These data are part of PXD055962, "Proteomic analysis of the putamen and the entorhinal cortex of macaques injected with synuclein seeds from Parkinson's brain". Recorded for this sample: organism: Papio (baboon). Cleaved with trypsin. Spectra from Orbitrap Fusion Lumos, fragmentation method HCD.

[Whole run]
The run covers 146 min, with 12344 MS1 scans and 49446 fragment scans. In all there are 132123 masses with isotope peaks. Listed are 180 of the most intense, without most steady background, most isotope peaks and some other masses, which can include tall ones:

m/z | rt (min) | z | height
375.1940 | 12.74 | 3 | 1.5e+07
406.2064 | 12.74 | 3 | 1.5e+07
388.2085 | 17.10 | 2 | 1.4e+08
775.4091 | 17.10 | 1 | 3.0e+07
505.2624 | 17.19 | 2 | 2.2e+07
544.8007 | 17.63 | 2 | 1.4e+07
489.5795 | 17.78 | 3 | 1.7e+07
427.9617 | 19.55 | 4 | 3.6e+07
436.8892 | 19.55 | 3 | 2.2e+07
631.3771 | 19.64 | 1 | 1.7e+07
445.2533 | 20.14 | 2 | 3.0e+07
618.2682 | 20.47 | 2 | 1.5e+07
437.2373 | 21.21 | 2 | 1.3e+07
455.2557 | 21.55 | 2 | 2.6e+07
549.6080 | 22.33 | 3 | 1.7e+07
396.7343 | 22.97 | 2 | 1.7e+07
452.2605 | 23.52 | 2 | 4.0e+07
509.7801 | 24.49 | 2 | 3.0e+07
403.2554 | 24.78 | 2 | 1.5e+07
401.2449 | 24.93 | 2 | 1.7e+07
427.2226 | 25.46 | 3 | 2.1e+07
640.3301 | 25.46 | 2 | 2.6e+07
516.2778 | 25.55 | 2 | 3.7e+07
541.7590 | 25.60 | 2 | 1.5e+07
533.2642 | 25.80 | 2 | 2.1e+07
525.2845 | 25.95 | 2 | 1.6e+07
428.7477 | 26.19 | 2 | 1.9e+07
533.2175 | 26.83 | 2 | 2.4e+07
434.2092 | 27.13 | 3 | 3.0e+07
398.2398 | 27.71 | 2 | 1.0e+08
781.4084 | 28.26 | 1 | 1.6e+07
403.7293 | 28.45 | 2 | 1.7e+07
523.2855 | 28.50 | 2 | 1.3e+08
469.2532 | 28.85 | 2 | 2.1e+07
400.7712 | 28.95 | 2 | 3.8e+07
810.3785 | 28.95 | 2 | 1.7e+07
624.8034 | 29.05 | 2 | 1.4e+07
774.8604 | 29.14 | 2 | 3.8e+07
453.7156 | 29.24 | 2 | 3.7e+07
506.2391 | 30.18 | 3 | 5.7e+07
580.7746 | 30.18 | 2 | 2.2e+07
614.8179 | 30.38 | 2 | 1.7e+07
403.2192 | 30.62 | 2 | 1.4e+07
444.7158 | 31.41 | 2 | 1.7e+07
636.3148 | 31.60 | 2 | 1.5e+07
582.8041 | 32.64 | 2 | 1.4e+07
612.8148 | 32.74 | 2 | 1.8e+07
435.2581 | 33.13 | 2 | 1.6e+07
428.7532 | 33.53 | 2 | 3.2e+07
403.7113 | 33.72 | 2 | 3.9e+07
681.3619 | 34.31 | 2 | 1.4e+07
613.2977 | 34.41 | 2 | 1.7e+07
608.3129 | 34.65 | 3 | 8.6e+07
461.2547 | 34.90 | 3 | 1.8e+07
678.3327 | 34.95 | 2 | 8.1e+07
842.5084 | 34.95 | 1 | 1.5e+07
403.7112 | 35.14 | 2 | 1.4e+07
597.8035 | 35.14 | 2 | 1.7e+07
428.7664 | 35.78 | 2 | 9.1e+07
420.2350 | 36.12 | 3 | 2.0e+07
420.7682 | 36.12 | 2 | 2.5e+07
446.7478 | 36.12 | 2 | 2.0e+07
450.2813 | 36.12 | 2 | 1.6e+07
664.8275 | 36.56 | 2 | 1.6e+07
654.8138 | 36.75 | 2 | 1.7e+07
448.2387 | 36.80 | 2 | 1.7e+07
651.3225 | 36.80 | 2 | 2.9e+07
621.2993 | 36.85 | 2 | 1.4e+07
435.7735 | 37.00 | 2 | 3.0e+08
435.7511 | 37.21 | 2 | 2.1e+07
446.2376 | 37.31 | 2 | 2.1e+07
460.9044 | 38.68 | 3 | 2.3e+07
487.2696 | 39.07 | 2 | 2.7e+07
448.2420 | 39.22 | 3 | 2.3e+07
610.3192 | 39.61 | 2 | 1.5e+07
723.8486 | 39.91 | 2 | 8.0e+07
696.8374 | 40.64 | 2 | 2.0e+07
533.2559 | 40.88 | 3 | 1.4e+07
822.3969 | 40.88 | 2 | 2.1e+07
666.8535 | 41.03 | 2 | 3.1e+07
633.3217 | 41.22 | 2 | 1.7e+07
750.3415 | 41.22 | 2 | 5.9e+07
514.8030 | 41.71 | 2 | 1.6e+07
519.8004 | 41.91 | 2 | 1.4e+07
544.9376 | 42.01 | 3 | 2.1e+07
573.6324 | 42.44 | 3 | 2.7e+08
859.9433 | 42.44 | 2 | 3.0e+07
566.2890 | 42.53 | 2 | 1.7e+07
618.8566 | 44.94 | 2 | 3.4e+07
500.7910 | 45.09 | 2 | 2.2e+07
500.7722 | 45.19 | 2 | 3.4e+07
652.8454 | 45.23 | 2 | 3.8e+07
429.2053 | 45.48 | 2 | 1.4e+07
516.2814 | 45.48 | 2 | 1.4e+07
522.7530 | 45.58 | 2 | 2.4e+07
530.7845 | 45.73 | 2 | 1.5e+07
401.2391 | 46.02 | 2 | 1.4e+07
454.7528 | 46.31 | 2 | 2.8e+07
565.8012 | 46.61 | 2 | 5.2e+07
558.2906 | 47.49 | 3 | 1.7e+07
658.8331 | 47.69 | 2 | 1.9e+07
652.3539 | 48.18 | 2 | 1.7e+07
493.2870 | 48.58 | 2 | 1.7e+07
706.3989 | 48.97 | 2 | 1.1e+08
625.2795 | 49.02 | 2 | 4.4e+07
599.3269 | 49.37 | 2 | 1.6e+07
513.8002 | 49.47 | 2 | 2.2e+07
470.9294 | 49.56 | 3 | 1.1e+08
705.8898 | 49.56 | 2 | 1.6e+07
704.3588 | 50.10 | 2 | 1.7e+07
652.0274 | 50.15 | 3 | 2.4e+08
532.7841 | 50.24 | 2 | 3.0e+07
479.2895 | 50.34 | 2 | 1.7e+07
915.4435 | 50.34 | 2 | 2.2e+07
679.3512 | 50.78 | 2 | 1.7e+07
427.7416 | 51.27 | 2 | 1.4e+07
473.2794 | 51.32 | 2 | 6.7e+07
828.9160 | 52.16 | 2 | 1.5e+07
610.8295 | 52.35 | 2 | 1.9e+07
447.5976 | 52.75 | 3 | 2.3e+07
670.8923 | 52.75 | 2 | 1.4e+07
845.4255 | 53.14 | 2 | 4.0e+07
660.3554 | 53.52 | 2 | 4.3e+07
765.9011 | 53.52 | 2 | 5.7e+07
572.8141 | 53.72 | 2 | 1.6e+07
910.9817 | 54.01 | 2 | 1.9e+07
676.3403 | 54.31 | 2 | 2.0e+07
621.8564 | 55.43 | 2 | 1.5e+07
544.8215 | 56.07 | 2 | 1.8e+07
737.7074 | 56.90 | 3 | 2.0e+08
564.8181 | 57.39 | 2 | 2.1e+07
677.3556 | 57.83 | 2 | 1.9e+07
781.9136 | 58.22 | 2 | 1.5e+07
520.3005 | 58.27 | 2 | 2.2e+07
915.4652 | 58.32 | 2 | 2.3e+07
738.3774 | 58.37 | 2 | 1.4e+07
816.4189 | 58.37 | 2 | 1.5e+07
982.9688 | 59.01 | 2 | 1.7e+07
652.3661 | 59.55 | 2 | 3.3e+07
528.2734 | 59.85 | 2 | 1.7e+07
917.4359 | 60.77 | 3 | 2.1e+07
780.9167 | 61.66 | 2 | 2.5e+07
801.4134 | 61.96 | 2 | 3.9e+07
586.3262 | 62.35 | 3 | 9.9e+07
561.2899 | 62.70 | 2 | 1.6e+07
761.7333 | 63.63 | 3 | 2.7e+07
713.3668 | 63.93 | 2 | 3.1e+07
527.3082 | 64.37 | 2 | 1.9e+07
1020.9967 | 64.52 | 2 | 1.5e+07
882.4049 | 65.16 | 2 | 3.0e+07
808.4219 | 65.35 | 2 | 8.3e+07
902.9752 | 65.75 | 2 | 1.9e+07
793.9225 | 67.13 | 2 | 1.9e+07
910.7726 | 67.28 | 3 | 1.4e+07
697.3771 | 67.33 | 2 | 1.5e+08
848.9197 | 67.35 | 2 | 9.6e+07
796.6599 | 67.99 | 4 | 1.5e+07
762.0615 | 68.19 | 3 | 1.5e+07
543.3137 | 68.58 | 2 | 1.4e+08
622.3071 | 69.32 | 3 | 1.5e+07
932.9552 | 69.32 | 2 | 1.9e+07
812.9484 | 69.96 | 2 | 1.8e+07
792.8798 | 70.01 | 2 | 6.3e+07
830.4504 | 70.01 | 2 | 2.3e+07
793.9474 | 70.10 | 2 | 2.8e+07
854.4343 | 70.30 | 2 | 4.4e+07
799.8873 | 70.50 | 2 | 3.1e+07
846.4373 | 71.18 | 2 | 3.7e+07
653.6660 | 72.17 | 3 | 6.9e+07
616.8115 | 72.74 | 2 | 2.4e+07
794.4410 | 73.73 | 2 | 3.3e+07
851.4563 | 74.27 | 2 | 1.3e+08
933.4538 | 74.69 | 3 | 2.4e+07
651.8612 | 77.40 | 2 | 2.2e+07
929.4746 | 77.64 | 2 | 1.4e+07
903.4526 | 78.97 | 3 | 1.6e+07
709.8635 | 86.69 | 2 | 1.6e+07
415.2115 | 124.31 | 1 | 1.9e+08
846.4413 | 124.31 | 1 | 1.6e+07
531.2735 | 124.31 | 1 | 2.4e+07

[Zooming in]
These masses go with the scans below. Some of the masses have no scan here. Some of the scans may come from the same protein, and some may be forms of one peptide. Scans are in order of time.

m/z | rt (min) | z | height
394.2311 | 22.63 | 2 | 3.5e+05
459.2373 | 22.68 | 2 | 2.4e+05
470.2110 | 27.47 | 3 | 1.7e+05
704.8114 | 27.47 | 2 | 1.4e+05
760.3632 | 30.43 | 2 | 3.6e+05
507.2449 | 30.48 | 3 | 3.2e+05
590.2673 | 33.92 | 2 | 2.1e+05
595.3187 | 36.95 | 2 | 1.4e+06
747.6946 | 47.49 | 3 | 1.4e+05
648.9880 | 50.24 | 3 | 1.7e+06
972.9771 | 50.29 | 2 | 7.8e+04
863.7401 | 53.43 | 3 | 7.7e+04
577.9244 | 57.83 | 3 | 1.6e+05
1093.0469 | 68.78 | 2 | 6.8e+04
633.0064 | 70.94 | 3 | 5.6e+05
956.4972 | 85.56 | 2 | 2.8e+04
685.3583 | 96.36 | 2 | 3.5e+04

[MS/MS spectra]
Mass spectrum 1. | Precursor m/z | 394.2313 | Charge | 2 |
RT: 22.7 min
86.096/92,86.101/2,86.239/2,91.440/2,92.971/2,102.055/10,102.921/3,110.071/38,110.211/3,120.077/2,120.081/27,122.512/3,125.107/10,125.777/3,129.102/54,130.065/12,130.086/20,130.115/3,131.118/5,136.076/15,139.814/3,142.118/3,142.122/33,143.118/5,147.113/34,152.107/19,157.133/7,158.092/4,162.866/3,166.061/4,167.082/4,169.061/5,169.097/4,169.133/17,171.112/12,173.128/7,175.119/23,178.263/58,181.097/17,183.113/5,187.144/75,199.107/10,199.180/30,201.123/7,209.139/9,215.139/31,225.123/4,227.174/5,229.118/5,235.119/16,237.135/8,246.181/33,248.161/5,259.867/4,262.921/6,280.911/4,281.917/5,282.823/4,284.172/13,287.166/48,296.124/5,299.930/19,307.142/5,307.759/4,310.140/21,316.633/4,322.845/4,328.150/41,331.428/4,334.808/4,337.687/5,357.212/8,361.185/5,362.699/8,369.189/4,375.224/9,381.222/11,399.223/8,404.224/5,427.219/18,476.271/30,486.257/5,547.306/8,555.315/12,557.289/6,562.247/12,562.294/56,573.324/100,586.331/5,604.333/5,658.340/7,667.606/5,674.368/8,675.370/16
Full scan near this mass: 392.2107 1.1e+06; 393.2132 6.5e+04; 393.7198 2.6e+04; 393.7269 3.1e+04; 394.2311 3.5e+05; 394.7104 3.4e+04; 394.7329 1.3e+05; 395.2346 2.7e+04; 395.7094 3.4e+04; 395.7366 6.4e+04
Possible sequences:
- LTPTEVK - 99%
What each peak is: 86.10 = immonium L/I, 102.06 = immonium E, 129.10 = y1-H2O, 130.09 = y1-NH3, 147.11 = y1, 187.14 = a2, 215.14 = b2, 246.18 = y2, 287.17 = y5++, 310.14 = internal PTE-H2O, 328.15 = internal PTE, 337.69 = y6++, 357.21 = y3-H2O, 375.22 = y3, 427.22 = internal PTEV, 476.27 = y4, 555.32 = y5-H2O, 573.32 = y5, 674.37 = y6

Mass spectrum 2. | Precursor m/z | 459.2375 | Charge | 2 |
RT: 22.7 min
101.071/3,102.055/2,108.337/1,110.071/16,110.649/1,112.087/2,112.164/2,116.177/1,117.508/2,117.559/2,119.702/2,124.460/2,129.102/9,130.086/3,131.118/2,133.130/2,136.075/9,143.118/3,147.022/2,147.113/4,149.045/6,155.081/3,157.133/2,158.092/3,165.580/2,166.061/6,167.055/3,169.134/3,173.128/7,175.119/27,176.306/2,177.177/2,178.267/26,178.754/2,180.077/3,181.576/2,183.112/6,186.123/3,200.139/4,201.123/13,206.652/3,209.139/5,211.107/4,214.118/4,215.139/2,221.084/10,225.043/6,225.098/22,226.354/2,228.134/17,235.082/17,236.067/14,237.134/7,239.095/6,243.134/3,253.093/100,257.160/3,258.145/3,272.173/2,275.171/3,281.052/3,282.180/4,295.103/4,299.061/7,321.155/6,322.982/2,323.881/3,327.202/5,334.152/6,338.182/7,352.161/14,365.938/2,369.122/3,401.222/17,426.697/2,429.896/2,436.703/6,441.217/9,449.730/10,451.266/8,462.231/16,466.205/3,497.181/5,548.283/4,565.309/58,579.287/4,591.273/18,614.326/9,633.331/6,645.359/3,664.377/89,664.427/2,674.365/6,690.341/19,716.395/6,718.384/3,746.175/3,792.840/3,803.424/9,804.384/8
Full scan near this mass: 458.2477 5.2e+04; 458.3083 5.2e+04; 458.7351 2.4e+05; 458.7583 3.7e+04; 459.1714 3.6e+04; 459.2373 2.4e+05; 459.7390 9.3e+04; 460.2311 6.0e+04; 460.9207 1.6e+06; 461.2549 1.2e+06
Possible sequences:
- LNVEGTER - 99%
What each peak is: 102.06 = immonium E, 112.09 = immonium R-NH3, 158.09 = y1-NH3, 175.12 = y1, 200.14 = a2, 211.11 = b2-NH3, 228.13 = b2, 327.20 = b3, 462.23 = y4, 591.27 = y5, 690.34 = y6, 804.38 = y7

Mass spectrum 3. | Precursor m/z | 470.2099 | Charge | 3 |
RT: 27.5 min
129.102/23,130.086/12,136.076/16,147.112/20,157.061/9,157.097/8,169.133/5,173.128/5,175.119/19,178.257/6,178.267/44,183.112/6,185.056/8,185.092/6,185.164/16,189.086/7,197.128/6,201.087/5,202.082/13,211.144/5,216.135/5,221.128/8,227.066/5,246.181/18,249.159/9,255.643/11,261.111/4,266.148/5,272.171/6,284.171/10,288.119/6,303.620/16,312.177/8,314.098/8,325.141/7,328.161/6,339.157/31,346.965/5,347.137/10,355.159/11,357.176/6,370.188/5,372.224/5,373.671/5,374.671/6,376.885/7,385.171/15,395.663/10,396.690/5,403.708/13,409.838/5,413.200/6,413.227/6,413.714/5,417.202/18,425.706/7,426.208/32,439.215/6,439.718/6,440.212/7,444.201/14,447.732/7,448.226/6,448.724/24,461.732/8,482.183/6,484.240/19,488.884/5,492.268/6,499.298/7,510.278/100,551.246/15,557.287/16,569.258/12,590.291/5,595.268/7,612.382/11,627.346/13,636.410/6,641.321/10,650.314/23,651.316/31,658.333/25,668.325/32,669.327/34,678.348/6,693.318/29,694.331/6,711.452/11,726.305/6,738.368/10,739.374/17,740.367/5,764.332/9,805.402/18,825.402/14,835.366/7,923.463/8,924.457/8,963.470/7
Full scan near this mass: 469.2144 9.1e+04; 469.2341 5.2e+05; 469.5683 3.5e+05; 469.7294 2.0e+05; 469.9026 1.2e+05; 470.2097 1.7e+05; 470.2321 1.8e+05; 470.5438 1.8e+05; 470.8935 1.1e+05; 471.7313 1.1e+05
Possible sequences:
- SNEDGTFTIC[Carbamidomethyl]HK - 90%
What each peak is: 129.10 = y1-H2O, 130.09 = y1-NH3, 147.11 = y1, 185.06 = b2-NH3, 202.08 = b2, 284.17 = y2, 314.10 = b3-NH3, 444.20 = y3, 557.29 = y4, 595.27 = y10-H2O++, 658.33 = y5, 805.40 = y6, 963.47 = y8
Likely co-fragmented peptide: VPSEAPSPMPTHR, charge 3, m/z 469.23; its peaks: 175.12 = y1, 197.13 = b2, 312.18 = y2, 413.20 = b4, 413.23 = y3, 484.24 = b5, 510.28 = y4, 641.32 = y5, 668.33 = b7, 738.37 = y6, 825.40 = y7

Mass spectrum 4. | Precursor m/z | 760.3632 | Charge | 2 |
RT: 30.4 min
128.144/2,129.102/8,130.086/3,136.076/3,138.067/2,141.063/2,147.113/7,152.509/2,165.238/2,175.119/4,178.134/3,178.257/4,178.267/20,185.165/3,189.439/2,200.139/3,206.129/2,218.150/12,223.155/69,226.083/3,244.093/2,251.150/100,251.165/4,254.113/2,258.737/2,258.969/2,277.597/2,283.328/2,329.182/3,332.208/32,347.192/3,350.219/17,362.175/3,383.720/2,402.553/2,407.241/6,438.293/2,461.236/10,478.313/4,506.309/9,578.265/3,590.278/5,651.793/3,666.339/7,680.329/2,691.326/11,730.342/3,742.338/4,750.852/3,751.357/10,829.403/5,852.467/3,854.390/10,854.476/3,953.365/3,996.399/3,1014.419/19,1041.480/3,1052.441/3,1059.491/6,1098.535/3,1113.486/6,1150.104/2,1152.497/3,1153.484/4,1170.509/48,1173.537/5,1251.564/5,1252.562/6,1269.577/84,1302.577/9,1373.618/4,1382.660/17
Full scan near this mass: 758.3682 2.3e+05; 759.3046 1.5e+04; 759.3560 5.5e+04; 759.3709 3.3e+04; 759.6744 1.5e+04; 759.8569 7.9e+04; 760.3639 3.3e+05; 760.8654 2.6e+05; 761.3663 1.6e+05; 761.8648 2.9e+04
Possible sequences:
- HLVGVC[Carbamidomethyl]YTENEAK - 99%
What each peak is: 129.10 = y1-H2O, 130.09 = y1-NH3, 136.08 = immonium Y, 147.11 = y1, 200.14 = y2-H2O, 218.15 = y2, 223.16 = a2, 226.08 = internal EN-H2O, 244.09 = internal EN, 251.15 = b2, 329.18 = y3-H2O, 332.21 = b3-H2O, 347.19 = y3, 350.22 = b3, 407.24 = b4, 461.24 = y4, 478.31 = a5, 506.31 = b5, 578.27 = b10-H2O++, 590.28 = y5, 651.79 = b11++, 666.34 = b6, 691.33 = y6, 751.36 = precursor-H2O++, 829.40 = b7, 854.39 = y7, 996.40 = y8-H2O, 1014.42 = y8, 1041.48 = b9-H2O, 1059.49 = b9, 1113.49 = y9, 1152.50 = y10-H2O, 1153.48 = y10-NH3, 1170.51 = y10, 1173.54 = b10, 1251.56 = y11-H2O, 1252.56 = y11-NH3, 1269.58 = y11, 1302.58 = b11, 1373.62 = b12, 1382.66 = y12

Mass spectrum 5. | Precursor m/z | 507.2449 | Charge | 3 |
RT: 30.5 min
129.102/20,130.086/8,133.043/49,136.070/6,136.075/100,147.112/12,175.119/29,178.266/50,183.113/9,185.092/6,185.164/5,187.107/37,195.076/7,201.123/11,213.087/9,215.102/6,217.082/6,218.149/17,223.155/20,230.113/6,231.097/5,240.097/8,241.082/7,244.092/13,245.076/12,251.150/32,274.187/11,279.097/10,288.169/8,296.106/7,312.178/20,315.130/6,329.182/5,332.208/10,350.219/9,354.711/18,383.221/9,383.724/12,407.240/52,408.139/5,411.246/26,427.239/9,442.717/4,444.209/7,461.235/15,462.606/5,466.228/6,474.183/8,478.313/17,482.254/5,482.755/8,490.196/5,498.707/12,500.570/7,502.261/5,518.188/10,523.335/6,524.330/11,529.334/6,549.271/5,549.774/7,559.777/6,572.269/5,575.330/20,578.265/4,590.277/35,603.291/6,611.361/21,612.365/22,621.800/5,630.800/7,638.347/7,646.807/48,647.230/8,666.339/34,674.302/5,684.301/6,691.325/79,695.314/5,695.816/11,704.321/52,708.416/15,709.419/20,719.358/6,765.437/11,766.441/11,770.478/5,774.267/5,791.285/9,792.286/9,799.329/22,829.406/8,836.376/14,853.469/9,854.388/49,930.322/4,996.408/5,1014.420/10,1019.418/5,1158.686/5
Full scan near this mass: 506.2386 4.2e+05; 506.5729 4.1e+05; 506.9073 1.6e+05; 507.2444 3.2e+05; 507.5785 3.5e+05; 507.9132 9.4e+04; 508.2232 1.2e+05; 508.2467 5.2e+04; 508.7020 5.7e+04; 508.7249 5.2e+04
The same neutral mass as scan 4, in a different charge state and at about the same time. Recurring here: that scan's b7, y1, y2, y4, y5, y6, y7 and y8.
Possible sequences:
- HLVGVC[Carbamidomethyl]YTENEAK - 99%
What each peak is: 129.10 = y1-H2O, 130.09 = y1-NH3, 133.04 = immonium C(cam), 136.08 = immonium Y, 147.11 = y1, 201.12 = y2-NH3, 218.15 = y2, 223.16 = a2, 251.15 = b2, 315.13 = internal NEA, 329.18 = y3-H2O, 332.21 = b3-H2O, 350.22 = b3, 407.24 = b4, 444.21 = y4-NH3, 461.24 = y4, 474.18 = internal TENE, 498.71 = y8-H2O++, 572.27 = y5-H2O, 578.27 = b10-H2O++, 590.28 = y5, 638.35 = a6, 666.34 = b6, 674.30 = y6-NH3, 691.33 = y6, 829.41 = b7, 836.38 = y7-H2O, 854.39 = y7, 996.41 = y8-H2O, 1014.42 = y8
Likely co-fragmented peptide: QEYDESGPSIVHR, charge 3, m/z 506.24; its peaks: 175.12 = y1, 312.18 = y2, 411.25 = y3, 524.33 = y4, 611.36 = y5, 708.42 = y6, 765.44 = y7

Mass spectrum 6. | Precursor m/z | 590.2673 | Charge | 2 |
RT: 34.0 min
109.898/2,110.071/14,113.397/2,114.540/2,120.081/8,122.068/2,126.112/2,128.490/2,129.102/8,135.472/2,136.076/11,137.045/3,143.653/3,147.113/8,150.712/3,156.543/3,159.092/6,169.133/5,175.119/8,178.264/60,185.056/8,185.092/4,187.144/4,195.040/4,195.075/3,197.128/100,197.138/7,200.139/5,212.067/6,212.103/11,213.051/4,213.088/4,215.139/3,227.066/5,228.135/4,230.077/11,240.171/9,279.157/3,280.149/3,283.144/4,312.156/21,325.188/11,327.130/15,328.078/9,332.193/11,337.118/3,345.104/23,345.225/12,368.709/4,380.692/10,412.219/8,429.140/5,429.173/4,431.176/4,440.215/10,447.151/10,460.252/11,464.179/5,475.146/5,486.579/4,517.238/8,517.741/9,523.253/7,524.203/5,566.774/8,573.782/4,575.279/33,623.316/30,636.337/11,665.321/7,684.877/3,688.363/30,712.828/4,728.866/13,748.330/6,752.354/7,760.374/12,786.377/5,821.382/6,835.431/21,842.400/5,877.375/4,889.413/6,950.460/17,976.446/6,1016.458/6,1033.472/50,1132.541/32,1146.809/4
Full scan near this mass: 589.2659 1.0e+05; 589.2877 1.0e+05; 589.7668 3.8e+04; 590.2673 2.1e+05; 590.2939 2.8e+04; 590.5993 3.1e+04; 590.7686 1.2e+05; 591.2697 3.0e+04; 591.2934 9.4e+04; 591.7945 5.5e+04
Possible sequences:
- DNDFLNEGQK - 70%
- DNDFINEGQK - 30%
I/L variants: identical fragment masses.
What each peak is for the first candidate: 120.08 = immonium F, 129.10 = y1-H2O, 147.11 = y1, 212.07 = b2-H2O, 213.05 = b2-NH3, 230.08 = b2, 328.08 = b3-NH3, 332.19 = y3, 345.10 = b3, 429.17 = internal NEGQ, 475.15 = b4-NH3, 575.28 = y5, 688.36 = y6, 835.43 = y7, 950.46 = y8

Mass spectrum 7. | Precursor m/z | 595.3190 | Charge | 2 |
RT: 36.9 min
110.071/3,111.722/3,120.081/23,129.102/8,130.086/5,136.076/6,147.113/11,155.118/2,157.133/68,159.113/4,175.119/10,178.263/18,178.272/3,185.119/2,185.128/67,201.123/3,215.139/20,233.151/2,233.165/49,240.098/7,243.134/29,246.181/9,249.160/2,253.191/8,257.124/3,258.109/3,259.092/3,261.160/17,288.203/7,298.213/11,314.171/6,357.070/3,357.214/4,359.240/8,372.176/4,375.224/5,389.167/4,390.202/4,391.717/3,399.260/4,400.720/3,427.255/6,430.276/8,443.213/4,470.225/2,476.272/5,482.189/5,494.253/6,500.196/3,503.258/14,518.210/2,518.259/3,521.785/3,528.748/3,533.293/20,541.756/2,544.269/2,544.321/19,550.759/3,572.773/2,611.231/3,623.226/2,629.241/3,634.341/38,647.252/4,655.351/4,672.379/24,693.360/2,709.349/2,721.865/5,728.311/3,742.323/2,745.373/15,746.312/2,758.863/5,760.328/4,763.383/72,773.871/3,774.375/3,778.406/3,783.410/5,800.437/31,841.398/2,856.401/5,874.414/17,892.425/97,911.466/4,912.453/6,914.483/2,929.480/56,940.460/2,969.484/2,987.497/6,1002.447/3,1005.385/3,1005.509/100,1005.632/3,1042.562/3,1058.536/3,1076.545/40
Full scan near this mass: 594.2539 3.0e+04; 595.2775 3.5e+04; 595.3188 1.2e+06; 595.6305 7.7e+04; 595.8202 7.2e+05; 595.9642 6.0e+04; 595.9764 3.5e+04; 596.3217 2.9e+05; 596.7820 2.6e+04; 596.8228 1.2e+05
Possible sequences:
- LALEETGTEVK - 99%
What each peak is: 129.10 = y1-H2O, 130.09 = y1-NH3, 147.11 = y1, 157.13 = a2, 185.13 = b2, 215.14 = internal LE-CO, 243.13 = internal LE, 246.18 = y2, 259.09 = internal EE, 298.21 = b3, 314.17 = internal ALE, 357.21 = y3-H2O, 372.18 = internal LEE, 375.22 = y3, 389.17 = internal ETGT, 399.26 = a4, 427.26 = b4, 443.21 = internal ALEE, 476.27 = y4, 494.25 = y9-H2O++, 503.26 = y9++, 533.29 = y5, 634.34 = y6, 745.37 = y7-H2O, 763.38 = y7, 874.41 = y8-H2O, 892.43 = y8, 987.50 = y9-H2O, 1005.51 = y9, 1058.54 = y10-H2O, 1076.55 = y10

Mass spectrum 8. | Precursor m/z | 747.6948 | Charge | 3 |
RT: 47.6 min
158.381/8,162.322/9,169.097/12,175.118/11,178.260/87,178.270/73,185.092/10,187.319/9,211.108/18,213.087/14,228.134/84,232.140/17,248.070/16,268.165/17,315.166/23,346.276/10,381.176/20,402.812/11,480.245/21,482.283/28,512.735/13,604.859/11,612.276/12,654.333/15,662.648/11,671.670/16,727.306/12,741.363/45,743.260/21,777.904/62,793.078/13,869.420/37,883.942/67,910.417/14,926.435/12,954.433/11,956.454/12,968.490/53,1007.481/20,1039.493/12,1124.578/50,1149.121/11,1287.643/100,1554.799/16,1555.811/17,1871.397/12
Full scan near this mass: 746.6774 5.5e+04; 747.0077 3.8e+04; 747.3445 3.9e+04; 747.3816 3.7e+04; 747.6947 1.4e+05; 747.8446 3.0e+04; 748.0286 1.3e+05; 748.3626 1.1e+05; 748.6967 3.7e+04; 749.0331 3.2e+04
Possible sequences:
- VQSC[Carbamidomethyl]PDPAVYGVVQSGDHLGR - 99%
What each peak is: 169.10 = internal PA, 175.12 = y1, 185.09 = internal PD-CO, 211.11 = b2-NH3, 213.09 = internal PD, 228.13 = b2, 232.14 = y2, 248.07 = internal SC[Carbamidomethyl], 268.17 = internal PAV, 315.17 = b3, 381.18 = internal PDPA, 480.25 = internal PDPAV, 482.28 = y4, 654.33 = y6, 741.36 = y7, 777.90 = y15++, 869.42 = y8, 883.94 = y17++, 926.44 = a9, 954.43 = b9, 968.49 = y9, 1007.48 = y19++, 1124.58 = y11, 1287.64 = y12, 1554.80 = y15, 1555.81 = y15 13C

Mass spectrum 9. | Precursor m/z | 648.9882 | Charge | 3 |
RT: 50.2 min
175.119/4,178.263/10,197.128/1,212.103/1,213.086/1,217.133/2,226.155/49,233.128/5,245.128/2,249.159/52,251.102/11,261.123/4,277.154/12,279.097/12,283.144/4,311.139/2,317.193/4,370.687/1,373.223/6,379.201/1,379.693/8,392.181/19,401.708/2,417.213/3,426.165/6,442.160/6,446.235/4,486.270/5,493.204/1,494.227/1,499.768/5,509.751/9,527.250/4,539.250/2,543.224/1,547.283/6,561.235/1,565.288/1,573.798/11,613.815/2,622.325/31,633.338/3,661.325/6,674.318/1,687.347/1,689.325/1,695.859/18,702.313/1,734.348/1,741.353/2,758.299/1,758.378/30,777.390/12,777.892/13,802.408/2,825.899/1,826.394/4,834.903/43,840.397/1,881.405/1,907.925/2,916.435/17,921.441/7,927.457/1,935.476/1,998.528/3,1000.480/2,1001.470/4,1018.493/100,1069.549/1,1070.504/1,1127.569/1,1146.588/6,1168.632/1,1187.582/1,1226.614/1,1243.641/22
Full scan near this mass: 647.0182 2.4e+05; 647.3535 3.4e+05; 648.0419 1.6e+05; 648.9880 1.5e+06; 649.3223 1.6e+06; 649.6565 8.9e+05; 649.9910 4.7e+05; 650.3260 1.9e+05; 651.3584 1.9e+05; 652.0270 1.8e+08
Possible sequences:
- LYDYFPKPYPNTEAAR - 99%
What each peak is: 175.12 = y1, 212.10 = internal PN, 217.13 = internal FP-CO, 226.16 = internal PK, 233.13 = internal PY-CO, 245.13 = internal FP, 249.16 = a2, 251.10 = internal YD-CO, 261.12 = internal PY, 277.15 = b2, 279.10 = internal YD, 283.14 = internal YF-CO, 311.14 = internal YF, 317.19 = y3, 370.69 = y7-H2O++, 373.22 = internal FPK, 379.69 = y7++, 392.18 = b3, 426.17 = internal DYF, 442.16 = internal YDY, 446.24 = y4, 486.27 = internal PKPY, 509.75 = y9++, 547.28 = y5, 565.29 = y10-NH3++, 573.80 = y10++, 613.82 = y11-NH3++, 622.33 = y11++, 661.33 = y6, 674.32 = a5, 687.35 = y12-NH3++, 695.86 = y12++, 702.31 = b5, 741.35 = y7-NH3, 758.38 = y7, 777.39 = y13++, 777.89 = y13++ 13C, 825.90 = y14-H2O++, 826.39 = y14-NH3++, 834.90 = y14++, 907.93 = y15-NH3++, 916.44 = y15++, 921.44 = y8, 927.46 = b7, 1000.48 = y9-H2O, 1001.47 = y9-NH3, 1018.49 = y9, 1146.59 = y10, 1187.58 = b9, 1226.61 = y11-NH3, 1243.64 = y11

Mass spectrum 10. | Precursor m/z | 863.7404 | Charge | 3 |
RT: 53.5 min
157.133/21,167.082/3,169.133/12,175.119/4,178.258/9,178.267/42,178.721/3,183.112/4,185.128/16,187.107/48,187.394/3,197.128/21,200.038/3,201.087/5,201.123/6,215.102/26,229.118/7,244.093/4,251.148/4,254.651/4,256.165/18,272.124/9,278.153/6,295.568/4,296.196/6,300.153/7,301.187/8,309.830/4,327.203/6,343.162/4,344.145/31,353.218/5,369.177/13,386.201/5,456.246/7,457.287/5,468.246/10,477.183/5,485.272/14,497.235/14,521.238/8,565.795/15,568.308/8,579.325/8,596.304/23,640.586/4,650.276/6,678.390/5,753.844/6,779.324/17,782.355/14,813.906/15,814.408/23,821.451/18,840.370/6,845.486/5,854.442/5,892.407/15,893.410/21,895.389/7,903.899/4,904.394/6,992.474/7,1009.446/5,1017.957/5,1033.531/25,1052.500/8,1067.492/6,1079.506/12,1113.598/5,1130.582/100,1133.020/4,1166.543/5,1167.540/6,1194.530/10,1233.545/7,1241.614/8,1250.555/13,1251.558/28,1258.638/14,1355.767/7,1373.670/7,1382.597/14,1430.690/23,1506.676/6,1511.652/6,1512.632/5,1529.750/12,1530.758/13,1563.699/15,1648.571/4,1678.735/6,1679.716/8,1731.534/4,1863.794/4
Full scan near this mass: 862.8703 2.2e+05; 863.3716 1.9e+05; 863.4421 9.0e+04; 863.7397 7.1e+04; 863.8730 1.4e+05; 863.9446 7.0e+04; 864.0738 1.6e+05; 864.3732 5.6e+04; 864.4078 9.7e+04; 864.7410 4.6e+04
Possible sequences:
- ALAAEVEVQDGPNENGEMFMRPGK - 99%
What each peak is: 157.13 = a2, 185.13 = b2, 187.11 = y2-NH3, 256.17 = b3, 272.12 = internal AAE, 300.15 = internal AEV, 301.19 = y3, 327.20 = b4, 343.16 = internal VQD, 456.25 = b5, 457.29 = y4, 753.84 = y13++, 782.36 = y14++, 895.39 = y16-NH3++, 903.90 = y16++, 904.39 = y16++ 13C, 1009.45 = y18-NH3++, 1017.96 = y18++, 1052.50 = y9, 1067.49 = y19++, 1166.54 = y10, 1167.54 = y21++, 1194.53 = y22-NH3++, 1506.68 = y13, 1563.70 = y14, 1678.74 = y15
Likely co-fragmented peptide: VPVGDQPPDIEYQIR, charge 2, m/z 863.44; its peaks: 175.12 = y1, 197.13 = b2, 296.20 = b3, 353.22 = b4, 468.25 = b5, 579.33 = y4, 596.30 = b6, 821.45 = y6, 1033.53 = y8, 1130.58 = y9, 1258.64 = y10, 1373.67 = y11, 1430.69 = y12, 1529.75 = y13

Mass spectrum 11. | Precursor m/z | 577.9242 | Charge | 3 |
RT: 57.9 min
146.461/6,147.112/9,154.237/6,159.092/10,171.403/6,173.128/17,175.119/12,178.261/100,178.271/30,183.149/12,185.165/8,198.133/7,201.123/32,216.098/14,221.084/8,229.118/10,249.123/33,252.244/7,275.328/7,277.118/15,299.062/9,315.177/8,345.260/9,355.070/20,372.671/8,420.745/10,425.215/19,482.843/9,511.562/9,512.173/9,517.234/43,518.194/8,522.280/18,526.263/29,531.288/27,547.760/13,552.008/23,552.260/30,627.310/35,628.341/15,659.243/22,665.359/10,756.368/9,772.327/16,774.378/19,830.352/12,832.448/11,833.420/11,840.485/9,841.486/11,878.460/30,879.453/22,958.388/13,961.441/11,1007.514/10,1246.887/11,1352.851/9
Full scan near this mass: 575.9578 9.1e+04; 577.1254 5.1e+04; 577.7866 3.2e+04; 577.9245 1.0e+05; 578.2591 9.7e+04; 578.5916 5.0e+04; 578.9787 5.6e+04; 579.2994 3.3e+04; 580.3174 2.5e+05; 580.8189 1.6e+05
Possible sequences:
- DGSHDFIGEFTTSYR - 99%
What each peak is: 175.12 = y1, 425.22 = y3, 512.17 = b5, 526.26 = y4, 627.31 = y5, 659.24 = b6, 756.37 = y6-H2O, 772.33 = b7, 774.38 = y6, 958.39 = b9

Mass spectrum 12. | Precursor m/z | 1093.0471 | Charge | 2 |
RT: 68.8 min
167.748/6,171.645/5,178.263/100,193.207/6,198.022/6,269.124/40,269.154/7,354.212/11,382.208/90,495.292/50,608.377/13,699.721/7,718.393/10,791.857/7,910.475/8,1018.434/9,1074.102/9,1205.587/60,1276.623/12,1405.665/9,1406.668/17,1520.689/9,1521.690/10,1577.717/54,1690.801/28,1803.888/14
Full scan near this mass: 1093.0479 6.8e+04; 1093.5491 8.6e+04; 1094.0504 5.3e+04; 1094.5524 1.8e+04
Possible sequences:
- [Carbamidomethyl]-PGGLLLGDEAPNFEANTTVGR - 40%
What each peak is: 269.12 = b3, 354.21 = a4, 382.21 = b4, 495.29 = b5, 608.38 = b6, 1205.59 = y11, 1276.62 = y12, 1405.67 = y13, 1520.69 = y14, 1521.69 = y14 13C, 1577.72 = y15, 1690.80 = y16, 1803.89 = y17

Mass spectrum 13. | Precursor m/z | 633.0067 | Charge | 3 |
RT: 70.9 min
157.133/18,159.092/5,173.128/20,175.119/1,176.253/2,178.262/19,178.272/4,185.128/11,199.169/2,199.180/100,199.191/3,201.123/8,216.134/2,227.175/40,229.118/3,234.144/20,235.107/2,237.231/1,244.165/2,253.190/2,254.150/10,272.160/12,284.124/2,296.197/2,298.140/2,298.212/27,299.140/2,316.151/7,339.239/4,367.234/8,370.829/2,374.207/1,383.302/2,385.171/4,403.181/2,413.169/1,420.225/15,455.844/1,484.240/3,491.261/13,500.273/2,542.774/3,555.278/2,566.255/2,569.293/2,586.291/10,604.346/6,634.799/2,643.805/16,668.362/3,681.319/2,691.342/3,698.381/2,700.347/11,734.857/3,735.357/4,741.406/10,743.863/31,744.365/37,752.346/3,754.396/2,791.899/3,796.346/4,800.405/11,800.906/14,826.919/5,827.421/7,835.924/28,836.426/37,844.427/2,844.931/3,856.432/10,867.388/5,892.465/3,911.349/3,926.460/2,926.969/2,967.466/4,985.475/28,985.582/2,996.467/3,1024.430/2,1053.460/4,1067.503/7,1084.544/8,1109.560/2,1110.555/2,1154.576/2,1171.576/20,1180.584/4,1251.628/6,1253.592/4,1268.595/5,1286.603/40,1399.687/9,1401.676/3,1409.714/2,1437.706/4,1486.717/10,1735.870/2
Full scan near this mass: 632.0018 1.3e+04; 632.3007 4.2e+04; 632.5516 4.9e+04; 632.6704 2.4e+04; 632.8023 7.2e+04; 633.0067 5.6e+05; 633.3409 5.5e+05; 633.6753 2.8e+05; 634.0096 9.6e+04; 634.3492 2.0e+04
Possible sequences:
- LIALSIDSVEDHLAWSK - 99%
What each peak is: 157.13 = internal IA-CO, 159.09 = immonium W, 173.13 = internal LS-CO, 185.13 = internal IA, 199.18 = a2, 201.12 = internal LS, 216.13 = y2-H2O, 227.18 = b2, 229.12 = internal ID, 234.14 = y2, 254.15 = internal ALS-H2O, 272.16 = internal ALS, 298.14 = internal SID-H2O, 298.21 = b3, 316.15 = internal SID, 403.18 = internal SIDS, 420.23 = y3, 484.24 = y8-H2O++, 491.26 = y4, 542.77 = y9++, 586.29 = y10++, 604.35 = y5, 634.80 = y11-H2O++, 643.81 = y11++, 691.34 = y12-H2O++, 700.35 = y12++, 734.86 = y13-H2O++, 735.36 = y13-H2O++ 13C, 741.41 = y6, 743.86 = y13++, 744.37 = y13++ 13C, 791.90 = y14-NH3++, 800.41 = y14++, 800.91 = y14++ 13C, 826.92 = y15-H2O++, 827.42 = y15-H2O++ 13C, 835.92 = y15++, 836.43 = y15++ 13C, 856.43 = y7, 892.47 = y16++, 967.47 = y8-H2O, 985.48 = y8, 1084.54 = y9, 1171.58 = y10, 1268.60 = y11-H2O, 1286.60 = y11, 1399.69 = y12, 1486.72 = y13

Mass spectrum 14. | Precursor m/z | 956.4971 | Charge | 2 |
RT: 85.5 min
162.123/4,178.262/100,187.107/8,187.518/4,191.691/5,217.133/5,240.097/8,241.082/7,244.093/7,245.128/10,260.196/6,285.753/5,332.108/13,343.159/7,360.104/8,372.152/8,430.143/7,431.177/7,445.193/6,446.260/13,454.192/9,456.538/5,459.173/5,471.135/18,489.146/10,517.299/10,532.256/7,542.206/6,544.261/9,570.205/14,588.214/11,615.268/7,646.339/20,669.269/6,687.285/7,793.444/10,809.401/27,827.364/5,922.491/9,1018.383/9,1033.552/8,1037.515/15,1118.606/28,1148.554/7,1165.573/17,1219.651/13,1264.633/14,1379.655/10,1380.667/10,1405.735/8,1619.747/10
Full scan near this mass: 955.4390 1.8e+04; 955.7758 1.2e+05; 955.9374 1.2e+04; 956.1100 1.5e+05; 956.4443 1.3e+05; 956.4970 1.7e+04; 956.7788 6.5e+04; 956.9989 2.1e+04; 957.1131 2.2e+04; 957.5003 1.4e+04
Possible sequences:
- VYPFWTPDIPLSSYVK - 90%
What each peak is: 245.13 = b2-H2O, 793.44 = y7, 1118.61 = y10, 1219.65 = y11, 1405.74 = y12

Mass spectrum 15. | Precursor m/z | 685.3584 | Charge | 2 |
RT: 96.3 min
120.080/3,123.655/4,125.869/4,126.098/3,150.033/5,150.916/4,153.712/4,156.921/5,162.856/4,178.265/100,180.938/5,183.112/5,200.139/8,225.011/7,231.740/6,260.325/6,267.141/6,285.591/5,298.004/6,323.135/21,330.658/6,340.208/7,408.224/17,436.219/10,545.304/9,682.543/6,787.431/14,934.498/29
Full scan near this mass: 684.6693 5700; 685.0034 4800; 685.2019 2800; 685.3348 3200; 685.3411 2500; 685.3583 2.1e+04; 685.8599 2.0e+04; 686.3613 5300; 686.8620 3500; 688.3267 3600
Possible sequences:
- [Gln->pyro-Glu]-QPNIFEILQER - 90%
What each peak is: 120.08 = immonium F, 323.14 = b3, 408.22 = a4, 436.22 = b4, 545.30 = y4, 787.43 = y6, 934.50 = y7

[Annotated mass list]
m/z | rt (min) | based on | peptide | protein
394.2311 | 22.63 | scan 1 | LTPTEVK | PSMA2
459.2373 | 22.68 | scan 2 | LNVEGTER | ADAM11
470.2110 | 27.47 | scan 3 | SNEDGTFTIC[Carbamidomethyl]HK | CPNE5
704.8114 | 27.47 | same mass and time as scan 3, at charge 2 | SNEDGTFTIC[Carbamidomethyl]HK | CPNE5
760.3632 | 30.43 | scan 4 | HLVGVC[Carbamidomethyl]YTENEAK | CYC1
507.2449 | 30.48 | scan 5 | HLVGVC[Carbamidomethyl]YTENEAK | CYC1
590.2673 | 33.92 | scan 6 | DNDFLNEGQK (I or L uncertain) | PIP4K2B
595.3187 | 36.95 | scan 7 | LALEETGTEVK | NCDN
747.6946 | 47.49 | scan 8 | VQSC[Carbamidomethyl]PDPAVYGVVQSGDHLGR | UBE2O
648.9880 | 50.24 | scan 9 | LYDYFPKPYPNTEAAR | CYC1
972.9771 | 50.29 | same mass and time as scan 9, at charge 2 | LYDYFPKPYPNTEAAR | CYC1
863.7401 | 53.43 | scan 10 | ALAAEVEVQDGPNENGEMFMRPGK | CYC1
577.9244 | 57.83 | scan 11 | DGSHDFIGEFTTSYR | CPNE5
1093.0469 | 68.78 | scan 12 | [Carbamidomethyl]-PGGLLLGDEAPNFEANTTVGR (only a guess) | PRDX6, if the peptide is right
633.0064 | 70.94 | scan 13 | LIALSIDSVEDHLAWSK | PRDX6
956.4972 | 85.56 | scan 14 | VYPFWTPDIPLSSYVK | TTC38
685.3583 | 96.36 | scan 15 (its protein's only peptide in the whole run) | [Gln->pyro-Glu]-QPNIFEILQER | HECW2 (rests on one peptide)

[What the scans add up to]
- Scans 3 and 11: 2 peptides of Copine-5 (CPNE5, A0A096NHT0, Papio anubis). These scans cover residues 223-234 and 275-289 of its 610 residues.
- Scans 4, 5, 9 and 10: 3 peptides of Cytochrome c1, heme protein, mitochondrial (CYC1, A0A8I5NVF4, Papio anubis). These scans cover residues 134-186 of its 325 residues.